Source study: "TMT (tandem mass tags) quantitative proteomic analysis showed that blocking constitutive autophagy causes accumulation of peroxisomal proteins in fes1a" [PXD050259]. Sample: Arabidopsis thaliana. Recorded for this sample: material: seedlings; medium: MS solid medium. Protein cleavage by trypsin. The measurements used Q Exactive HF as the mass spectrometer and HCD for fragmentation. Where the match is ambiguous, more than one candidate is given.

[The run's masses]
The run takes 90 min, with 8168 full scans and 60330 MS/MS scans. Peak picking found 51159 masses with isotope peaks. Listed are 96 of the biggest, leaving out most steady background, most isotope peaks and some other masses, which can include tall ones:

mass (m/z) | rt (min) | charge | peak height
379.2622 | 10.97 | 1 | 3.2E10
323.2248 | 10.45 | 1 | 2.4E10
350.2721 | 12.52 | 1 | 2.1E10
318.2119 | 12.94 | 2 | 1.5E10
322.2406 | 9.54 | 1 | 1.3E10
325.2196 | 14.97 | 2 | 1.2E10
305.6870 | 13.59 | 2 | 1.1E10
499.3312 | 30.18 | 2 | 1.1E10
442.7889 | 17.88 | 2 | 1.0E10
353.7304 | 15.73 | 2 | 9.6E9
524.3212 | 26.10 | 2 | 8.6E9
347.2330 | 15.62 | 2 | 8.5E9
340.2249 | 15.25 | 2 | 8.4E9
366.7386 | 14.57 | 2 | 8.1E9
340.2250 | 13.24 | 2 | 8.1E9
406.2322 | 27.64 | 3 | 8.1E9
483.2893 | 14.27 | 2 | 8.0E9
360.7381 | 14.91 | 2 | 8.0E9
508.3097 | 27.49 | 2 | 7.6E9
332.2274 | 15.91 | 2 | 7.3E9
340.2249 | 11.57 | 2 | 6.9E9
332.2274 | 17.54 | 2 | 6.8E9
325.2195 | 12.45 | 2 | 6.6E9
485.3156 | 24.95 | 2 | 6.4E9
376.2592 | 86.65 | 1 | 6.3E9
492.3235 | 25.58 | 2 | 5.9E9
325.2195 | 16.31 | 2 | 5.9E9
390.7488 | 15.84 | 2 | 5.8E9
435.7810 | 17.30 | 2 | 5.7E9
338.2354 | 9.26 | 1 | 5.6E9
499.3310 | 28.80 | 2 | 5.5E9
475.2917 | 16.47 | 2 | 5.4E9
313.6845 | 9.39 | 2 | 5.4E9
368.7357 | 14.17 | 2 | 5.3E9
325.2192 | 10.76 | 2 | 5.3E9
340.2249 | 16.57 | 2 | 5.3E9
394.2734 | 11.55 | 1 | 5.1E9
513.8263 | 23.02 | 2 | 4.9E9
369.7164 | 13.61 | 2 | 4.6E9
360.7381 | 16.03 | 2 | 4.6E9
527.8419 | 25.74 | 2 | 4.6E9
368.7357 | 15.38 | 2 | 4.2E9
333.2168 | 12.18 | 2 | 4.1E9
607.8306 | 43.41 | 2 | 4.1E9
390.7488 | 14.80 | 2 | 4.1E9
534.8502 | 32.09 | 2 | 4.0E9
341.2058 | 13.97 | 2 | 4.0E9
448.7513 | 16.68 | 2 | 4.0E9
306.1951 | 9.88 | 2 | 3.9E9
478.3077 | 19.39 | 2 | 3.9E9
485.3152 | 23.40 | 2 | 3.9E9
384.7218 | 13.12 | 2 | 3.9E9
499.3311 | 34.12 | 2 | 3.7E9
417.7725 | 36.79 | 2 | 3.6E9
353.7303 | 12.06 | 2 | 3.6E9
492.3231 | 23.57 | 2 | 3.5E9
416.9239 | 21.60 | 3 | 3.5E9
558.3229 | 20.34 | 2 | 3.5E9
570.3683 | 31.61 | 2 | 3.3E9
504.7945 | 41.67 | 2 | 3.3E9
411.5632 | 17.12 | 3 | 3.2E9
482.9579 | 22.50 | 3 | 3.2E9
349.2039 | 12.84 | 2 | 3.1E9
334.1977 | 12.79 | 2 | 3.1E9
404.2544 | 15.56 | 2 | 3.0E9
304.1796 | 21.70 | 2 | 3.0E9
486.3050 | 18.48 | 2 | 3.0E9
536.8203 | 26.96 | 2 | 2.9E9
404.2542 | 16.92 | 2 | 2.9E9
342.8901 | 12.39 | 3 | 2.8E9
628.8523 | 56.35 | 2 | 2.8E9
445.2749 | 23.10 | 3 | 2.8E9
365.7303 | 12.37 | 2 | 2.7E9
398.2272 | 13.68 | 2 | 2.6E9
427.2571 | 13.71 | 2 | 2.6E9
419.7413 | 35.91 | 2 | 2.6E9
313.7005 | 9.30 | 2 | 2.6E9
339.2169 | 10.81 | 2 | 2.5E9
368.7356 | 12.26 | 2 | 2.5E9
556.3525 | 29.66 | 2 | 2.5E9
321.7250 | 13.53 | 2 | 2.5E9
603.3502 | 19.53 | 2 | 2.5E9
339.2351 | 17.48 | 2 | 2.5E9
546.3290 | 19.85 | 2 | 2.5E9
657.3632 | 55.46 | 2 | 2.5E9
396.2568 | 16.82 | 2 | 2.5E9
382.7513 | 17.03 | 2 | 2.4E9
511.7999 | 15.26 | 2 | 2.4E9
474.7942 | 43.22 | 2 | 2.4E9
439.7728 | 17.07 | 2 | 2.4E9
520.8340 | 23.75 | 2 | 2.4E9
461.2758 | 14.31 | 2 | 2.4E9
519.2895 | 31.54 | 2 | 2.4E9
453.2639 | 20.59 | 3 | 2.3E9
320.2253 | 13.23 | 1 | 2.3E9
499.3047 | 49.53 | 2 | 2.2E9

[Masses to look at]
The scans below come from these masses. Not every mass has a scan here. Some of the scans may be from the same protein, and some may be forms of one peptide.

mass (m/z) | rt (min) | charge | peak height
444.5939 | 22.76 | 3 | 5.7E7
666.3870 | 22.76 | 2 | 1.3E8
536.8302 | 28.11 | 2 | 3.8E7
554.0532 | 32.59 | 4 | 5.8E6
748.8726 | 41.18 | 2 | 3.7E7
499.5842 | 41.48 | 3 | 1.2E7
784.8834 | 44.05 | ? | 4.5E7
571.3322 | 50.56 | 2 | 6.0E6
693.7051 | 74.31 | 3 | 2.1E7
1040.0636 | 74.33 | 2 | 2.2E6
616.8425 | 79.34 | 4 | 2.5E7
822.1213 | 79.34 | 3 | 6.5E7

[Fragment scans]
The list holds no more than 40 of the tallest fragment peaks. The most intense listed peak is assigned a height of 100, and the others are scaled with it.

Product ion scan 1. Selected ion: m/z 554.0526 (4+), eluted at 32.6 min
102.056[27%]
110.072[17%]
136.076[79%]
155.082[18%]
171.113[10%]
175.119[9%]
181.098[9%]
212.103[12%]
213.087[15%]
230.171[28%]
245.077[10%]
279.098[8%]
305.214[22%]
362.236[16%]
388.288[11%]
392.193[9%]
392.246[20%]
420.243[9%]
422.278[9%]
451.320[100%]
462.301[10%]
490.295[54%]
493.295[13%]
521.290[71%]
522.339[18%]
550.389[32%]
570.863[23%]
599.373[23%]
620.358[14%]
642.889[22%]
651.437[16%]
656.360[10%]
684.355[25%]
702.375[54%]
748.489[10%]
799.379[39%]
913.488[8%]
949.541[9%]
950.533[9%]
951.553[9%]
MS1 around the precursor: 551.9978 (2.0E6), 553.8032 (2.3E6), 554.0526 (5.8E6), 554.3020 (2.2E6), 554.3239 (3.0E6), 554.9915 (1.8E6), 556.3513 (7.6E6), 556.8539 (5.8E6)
Matched peaks: 451.320 [y1], 422.278 [y4++], 522.339 [y6++], 570.863 [y7++], 599.373 [y8++], 642.889 [y9++], 392.246 [b1], 521.290 [b2], 684.355 [b3], 799.379 [b4], 493.295 [a2], 656.360 [a3], 155.082 [internal-GP], 245.077 [internal-DE], 279.098 [internal-YD], 102.056 [E immonium], 110.072 [H immonium], 136.076 [Y immonium], 305.214 [tag ion]
Possible peptides:
1. (+304.21)-SEYDESGPSIVHRK(+304.21) via the M+1 peak (prob. 99%)

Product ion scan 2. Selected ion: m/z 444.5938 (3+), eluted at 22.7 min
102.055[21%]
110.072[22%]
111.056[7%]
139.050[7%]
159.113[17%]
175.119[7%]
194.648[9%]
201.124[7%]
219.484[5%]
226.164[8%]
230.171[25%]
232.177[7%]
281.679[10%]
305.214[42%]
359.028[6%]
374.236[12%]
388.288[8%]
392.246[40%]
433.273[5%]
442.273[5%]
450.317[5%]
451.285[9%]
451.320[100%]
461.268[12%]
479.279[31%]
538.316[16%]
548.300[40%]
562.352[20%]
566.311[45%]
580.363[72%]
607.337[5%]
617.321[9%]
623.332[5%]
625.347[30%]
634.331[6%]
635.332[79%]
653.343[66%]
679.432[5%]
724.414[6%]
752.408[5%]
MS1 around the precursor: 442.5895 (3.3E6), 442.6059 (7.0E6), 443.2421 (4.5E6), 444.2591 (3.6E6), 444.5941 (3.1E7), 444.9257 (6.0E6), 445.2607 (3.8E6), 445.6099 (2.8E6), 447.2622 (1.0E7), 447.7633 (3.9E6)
Matched peaks: 451.320 [y1], 226.164 [y1++], 580.363 [y2], 679.432 [y3], 392.246 [b1], 479.279 [b2], 566.311 [b3], 653.343 [b4], 752.408 [b5], 562.352 [y2-H2O], 281.679 [y2-H2O++], 461.268 [b2-H2O], 548.300 [b3-H2O], 635.332 [b4-H2O], 451.285 [a2], 538.316 [a3], 625.347 [a4], 724.414 [a5], 102.055 [E immonium], 305.214 [tag ion]
Possible peptides:
1. (+304.21)-SSSSVEK(+304.21) (prob. 99%)

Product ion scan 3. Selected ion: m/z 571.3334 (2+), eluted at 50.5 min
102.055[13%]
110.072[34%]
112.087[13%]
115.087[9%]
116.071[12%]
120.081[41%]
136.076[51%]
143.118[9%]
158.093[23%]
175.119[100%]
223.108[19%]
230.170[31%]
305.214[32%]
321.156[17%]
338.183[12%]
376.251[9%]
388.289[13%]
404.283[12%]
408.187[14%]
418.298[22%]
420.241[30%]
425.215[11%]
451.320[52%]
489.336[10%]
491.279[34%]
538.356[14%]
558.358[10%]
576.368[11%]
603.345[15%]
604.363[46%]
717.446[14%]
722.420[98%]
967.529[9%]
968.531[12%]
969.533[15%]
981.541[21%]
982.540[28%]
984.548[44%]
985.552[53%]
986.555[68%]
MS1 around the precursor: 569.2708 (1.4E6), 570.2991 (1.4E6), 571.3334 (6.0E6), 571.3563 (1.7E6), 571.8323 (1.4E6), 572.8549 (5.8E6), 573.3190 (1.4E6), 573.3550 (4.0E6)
Matched peaks: 175.119 [y1], 338.183 [y2], 425.215 [y3], 722.420 [y6], 420.241 [b1], 491.279 [b2], 604.363 [b3], 717.446 [b4], 158.093 [y1-NH3], 321.156 [y2-NH3], 408.187 [y3-NH3], 576.368 [a3], 112.087 [R-NH3 immonium], 136.076 [Y immonium], 305.214 [tag ion]
Possible peptides:
1. (+304.21)-DAILSYR (prob. 99%)

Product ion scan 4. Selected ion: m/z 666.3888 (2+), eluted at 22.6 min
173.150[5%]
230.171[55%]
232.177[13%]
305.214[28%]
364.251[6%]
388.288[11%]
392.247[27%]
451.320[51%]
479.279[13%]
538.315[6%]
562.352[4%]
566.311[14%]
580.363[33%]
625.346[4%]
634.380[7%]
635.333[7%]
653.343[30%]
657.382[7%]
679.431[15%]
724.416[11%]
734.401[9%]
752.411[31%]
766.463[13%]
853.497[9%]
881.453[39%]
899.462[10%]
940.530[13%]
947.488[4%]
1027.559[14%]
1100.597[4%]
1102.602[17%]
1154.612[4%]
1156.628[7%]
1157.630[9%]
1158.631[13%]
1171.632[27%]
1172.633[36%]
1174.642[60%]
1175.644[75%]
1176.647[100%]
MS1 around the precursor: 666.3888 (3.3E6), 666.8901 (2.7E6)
Same neutral mass as scan 2, at another charge and at about the same time. Recurring here: scan 2's b1, b2, b3, b4, b5, y1, y2 and y3.
Matched peaks: 451.320 [y1], 580.363 [y2], 679.431 [y3], 766.463 [y4], 853.497 [y5], 940.530 [y6], 392.247 [b1], 479.279 [b2], 566.311 [b3], 653.343 [b4], 752.411 [b5], 881.453 [b6], 562.352 [y2-H2O], 635.333 [b4-H2O], 734.401 [b5-H2O], 364.251 [a1], 538.315 [a3], 625.346 [a4], 724.416 [a5], 657.382 [precursor-H2O++], 305.214 [tag ion]
Possible peptides:
1. (+304.21)-SSSSVEK(+304.21) (prob. 99%)

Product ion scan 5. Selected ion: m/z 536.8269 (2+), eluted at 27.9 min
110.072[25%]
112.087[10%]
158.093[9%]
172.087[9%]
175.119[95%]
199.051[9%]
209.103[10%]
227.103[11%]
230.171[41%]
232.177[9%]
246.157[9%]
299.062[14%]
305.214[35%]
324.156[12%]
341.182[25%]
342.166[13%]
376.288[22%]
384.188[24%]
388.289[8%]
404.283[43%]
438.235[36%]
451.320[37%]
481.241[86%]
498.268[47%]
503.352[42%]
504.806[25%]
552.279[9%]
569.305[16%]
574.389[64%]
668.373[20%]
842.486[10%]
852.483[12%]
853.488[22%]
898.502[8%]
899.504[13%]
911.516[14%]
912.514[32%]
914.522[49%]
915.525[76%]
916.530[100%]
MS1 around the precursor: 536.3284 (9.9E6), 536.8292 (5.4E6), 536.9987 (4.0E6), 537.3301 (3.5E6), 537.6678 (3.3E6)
Matched peaks: 175.119 [y1], 498.268 [y4], 569.305 [y5], 668.373 [y6], 404.283 [b1], 503.352 [b2], 574.389 [b3], 158.093 [y1-NH3], 384.188 [y3-NH3], 481.241 [y4-NH3], 552.279 [y5-NH3], 376.288 [a1], 227.103 [internal-PE], 324.156 [internal-PPE], 112.087 [R-NH3 immonium], 305.214 [tag ion]
Possible peptides:
1. (+304.21)-VVAPPER via the M+1 peak (prob. 95%)

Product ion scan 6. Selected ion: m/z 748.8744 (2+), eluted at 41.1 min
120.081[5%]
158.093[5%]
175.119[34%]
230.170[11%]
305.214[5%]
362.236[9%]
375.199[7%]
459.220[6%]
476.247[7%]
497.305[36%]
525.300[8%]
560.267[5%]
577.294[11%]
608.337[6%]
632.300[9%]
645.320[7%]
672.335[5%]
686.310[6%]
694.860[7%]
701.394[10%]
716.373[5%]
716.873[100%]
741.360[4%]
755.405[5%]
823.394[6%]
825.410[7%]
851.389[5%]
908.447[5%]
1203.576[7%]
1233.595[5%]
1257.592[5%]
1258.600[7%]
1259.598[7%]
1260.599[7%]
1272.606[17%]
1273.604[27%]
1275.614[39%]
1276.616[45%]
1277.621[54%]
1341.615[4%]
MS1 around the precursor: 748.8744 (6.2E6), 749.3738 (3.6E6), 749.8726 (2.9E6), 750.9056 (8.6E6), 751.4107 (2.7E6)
Matched peaks: 175.119 [y1], 375.199 [y3], 476.247 [y4], 577.294 [y5], 825.410 [y7], 362.236 [b1], 525.300 [b2], 672.335 [b3], 158.093 [y1-NH3], 459.220 [y4-NH3], 560.267 [y5-NH3], 908.447 [y8-CH4SO], 608.337 [b3-CH4SO], 755.405 [b4-CH4SO], 497.305 [a2], 716.873 [precursor-CH4SO++], 120.081 [F immonium], 305.214 [tag ion]
Possible peptides:
1. (+304.21)-GYM(+15.99)FTTTAER (prob. 99%)

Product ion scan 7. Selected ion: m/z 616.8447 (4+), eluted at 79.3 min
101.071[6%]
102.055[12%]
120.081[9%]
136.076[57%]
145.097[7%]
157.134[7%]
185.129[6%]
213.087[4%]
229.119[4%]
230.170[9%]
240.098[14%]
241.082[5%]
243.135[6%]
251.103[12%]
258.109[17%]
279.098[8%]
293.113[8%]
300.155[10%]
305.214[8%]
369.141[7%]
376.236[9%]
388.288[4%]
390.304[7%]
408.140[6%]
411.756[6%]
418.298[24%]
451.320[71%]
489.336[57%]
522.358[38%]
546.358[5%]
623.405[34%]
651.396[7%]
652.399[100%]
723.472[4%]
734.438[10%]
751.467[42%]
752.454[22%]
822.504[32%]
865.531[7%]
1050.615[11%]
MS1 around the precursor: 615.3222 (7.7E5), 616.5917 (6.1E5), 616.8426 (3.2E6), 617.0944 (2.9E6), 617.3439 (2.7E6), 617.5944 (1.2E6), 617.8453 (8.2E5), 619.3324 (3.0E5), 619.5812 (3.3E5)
Matched peaks: 451.320 [y1], 522.358 [y2], 623.405 [y3], 752.454 [y4], 865.531 [y5], 418.298 [b1], 489.336 [b2], 652.399 [b3], 751.467 [b4], 822.504 [b5], 1050.615 [b7], 734.438 [y4-H2O], 390.304 [a1], 723.472 [a4], 157.134 [internal-AL-CO], 185.129 [internal-AL], 229.119 [internal-LD], 240.098 [internal-EQ-H2O], 243.135 [internal-EL], 251.103 [internal-DY-CO], 258.109 [internal-EQ], 279.098 [internal-DY], 293.113 [internal-YE], 300.155 [internal-ALD], 408.140 [internal-DYE], 101.071 [Q immonium], 102.055 [E immonium], 136.076 [Y immonium], 305.214 [tag ion]
Possible peptides:
1. (+304.21)-LAYVALDYEQELETAK(+304.21) (prob. 99%)

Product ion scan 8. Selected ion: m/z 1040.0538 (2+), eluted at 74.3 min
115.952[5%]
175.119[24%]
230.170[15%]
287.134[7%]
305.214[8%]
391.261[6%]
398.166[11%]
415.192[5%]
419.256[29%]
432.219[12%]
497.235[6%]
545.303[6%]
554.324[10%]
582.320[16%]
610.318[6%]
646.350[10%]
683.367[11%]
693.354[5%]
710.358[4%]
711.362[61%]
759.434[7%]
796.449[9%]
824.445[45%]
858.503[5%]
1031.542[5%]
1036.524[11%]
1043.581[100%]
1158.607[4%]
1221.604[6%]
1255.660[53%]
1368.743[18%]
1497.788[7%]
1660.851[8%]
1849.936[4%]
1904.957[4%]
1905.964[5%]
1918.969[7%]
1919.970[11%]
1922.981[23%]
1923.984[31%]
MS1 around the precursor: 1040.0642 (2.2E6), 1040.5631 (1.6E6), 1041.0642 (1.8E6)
Matched peaks: 175.119 [y1], 432.219 [y4], 545.303 [y5], 646.350 [y6], 759.434 [y7], 858.503 [y8], 1043.581 [y10], 1158.607 [y11], 1255.660 [y12], 1368.743 [y13], 1497.788 [y14], 1660.851 [y15], 419.256 [b1], 582.320 [b2], 711.362 [b3], 824.445 [b4], 1036.524 [b6], 1221.604 [b8], 287.134 [y2-NH3], 415.192 [y4-NH3], 693.354 [b3-H2O], 391.261 [a1], 554.324 [a2], 683.367 [a3], 796.449 [a4], 1031.542 [precursor-NH3++], 398.166 [internal-PDGQ], 497.235 [internal-PDGQV], 610.318 [internal-PDGQVI], 305.214 [tag ion]
Possible peptides:
1. (+304.21)-NYELPDGQVITIGAER (prob. 99%)

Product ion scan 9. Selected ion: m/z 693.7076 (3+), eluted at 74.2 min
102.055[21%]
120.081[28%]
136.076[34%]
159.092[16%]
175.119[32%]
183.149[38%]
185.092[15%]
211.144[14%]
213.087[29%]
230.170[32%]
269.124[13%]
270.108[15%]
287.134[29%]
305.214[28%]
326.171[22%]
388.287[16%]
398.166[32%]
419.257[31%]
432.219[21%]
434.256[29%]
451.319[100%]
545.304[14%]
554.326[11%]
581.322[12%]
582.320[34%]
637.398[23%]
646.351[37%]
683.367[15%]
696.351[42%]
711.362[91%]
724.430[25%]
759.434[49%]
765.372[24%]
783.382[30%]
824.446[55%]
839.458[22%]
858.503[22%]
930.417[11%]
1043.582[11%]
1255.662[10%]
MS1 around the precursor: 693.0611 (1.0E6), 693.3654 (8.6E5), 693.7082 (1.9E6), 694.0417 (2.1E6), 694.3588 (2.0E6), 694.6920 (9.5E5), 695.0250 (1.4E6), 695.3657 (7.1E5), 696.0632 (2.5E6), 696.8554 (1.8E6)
Same neutral mass as scan 8, in a different charge state and at about the same time. The peaks in common include scan 8's y1, y4, y5, y6, y7, y8, y10 and y12.
Matched peaks: 175.119 [y1], 432.219 [y4], 545.304 [y5], 646.351 [y6], 759.434 [y7], 858.503 [y8], 1043.582 [y10], 1255.662 [y12], 419.257 [b1], 582.320 [b2], 711.362 [b3], 824.446 [b4], 287.134 [y2-NH3], 554.326 [a2], 683.367 [a3], 183.149 [internal-LP-CO], 185.092 [internal-PD-CO], 211.144 [internal-LP], 213.087 [internal-PD], 270.108 [internal-PDG], 326.171 [internal-LPD], 398.166 [internal-PDGQ], 102.055 [E immonium], 136.076 [Y immonium], 305.214 [tag ion]
Possible peptides:
1. (+304.21)-NYELPDGQVITIGAER (prob. 99%)

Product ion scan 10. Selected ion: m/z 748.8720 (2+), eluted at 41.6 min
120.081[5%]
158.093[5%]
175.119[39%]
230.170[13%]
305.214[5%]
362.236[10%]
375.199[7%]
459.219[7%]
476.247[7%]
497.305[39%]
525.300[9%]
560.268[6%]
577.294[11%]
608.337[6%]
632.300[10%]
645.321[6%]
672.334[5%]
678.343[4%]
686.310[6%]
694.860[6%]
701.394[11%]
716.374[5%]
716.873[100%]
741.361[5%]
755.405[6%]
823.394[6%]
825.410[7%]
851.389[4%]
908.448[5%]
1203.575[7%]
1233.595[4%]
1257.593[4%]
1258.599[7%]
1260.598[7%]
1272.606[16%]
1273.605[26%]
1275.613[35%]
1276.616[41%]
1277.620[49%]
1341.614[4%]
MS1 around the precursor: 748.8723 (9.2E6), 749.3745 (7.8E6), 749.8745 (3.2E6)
The same precursor as scan 6. The peaks in common include scan 6's b1, b2, b3, y1, y3, y4, y5 and y7.
Matched peaks: 175.119 [y1], 375.199 [y3], 476.247 [y4], 577.294 [y5], 678.343 [y6], 825.410 [y7], 362.236 [b1], 525.300 [b2], 672.334 [b3], 158.093 [y1-NH3], 459.219 [y4-NH3], 560.268 [y5-NH3], 908.448 [y8-CH4SO], 608.337 [b3-CH4SO], 755.405 [b4-CH4SO], 497.305 [a2], 716.873 [precursor-CH4SO++], 120.081 [F immonium], 305.214 [tag ion]
Possible peptides:
1. (+304.21)-GYM(+15.99)FTTTAER (prob. 99%)

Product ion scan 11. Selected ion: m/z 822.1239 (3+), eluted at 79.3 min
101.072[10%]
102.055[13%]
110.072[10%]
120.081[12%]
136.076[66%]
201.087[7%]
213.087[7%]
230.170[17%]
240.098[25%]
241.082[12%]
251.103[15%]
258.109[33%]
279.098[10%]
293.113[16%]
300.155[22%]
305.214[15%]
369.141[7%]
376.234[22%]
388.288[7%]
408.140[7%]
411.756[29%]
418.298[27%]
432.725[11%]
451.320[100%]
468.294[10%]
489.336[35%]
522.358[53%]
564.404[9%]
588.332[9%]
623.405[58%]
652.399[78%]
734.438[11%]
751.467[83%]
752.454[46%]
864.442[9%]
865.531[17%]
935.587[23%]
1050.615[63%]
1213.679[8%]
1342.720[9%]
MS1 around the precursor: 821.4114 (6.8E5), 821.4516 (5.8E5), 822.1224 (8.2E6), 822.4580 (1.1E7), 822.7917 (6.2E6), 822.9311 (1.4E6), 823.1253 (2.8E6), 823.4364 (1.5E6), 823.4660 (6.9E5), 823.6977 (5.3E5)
Same neutral mass as scan 7, at another charge and at about the same time. Shared peaks include that scan's b3, b4, b7, y1, y2, y3, y4 and y5.
Matched peaks: 451.320 [y1], 522.358 [y2], 623.405 [y3], 752.454 [y4], 865.531 [y5], 418.298 [b1], 489.336 [b2], 652.399 [b3], 751.467 [b4], 935.587 [b6], 1050.615 [b7], 1213.679 [b8], 1342.720 [b9], 734.438 [y4-H2O], 240.098 [internal-EQ-H2O], 251.103 [internal-DY-CO], 258.109 [internal-EQ], 279.098 [internal-DY], 293.113 [internal-YE], 300.155 [internal-ALD], 408.140 [internal-DYE], 101.072 [Q immonium], 102.055 [E immonium], 136.076 [Y immonium], 305.214 [tag ion]
Possible peptides:
1. (+304.21)-LAYVALDYEQELETAK(+304.21) (prob. 99%)

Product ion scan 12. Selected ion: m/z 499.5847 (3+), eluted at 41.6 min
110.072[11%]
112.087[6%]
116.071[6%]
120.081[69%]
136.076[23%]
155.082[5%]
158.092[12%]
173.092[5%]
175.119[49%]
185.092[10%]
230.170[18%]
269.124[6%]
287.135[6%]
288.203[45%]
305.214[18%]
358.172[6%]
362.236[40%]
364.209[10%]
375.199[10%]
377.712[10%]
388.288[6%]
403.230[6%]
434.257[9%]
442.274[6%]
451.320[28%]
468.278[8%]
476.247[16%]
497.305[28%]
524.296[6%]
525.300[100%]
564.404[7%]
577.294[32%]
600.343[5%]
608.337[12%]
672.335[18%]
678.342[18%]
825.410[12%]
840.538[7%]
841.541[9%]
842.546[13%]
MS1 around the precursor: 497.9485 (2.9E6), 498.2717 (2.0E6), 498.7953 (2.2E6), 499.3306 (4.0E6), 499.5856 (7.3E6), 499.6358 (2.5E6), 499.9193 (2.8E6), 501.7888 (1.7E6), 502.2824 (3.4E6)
The same neutral mass as scan 6, at another charge. The peaks in common include that scan's b1, b2, b3, y1, y3, y4, y5 and y7.
Matched peaks: 175.119 [y1], 375.199 [y3], 476.247 [y4], 577.294 [y5], 678.342 [y6], 825.410 [y7], 362.236 [b1], 525.300 [b2], 672.335 [b3], 158.092 [y1-NH3], 287.135 [y2-NH3], 358.172 [y3-NH3], 608.337 [b3-CH4SO], 497.305 [a2], 155.082 [internal-TA-H2O], 173.092 [internal-TA], 112.087 [R-NH3 immonium], 120.081 [F immonium], 136.076 [Y immonium], 305.214 [tag ion]
Possible peptides:
1. (+304.21)-GYM(+15.99)FTTTAER (prob. 99%)

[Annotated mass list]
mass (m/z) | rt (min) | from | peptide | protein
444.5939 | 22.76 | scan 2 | (+304.21)-SSSSVEK(+304.21) | ACT7
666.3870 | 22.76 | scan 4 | (+304.21)-SSSSVEK(+304.21) | ACT7
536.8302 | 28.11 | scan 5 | (+304.21)-VVAPPER via the M+1 peak | ACT7 (or a close relative)
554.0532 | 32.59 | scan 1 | (+304.21)-SEYDESGPSIVHRK(+304.21) via the M+1 peak | ACT7
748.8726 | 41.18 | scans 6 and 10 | (+304.21)-GYM(+15.99)FTTTAER | ACT7 (or a close relative)
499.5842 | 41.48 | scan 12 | (+304.21)-GYM(+15.99)FTTTAER | ACT7 (or a close relative)
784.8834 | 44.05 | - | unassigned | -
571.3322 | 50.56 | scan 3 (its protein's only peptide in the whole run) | (+304.21)-DAILSYR | NPGR2 (rests on one peptide)
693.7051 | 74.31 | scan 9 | (+304.21)-NYELPDGQVITIGAER | ACT7 (or a close relative)
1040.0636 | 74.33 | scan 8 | (+304.21)-NYELPDGQVITIGAER | ACT7 (or a close relative)
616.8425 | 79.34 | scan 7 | (+304.21)-LAYVALDYEQELETAK(+304.21) | ACT7
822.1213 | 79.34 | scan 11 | (+304.21)-LAYVALDYEQELETAK(+304.21) | ACT7

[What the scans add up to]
- Scans 1, 2, 4, 5, 6, 7, 8, 9, 10, 11 and 12: 6 peptides of Actin-7 (ACT7, P53492). These scans cover residues 199-208, 218-256, 331-337 and 362-375 of its 377 residues. 3 of the peptides could also come from a close relative.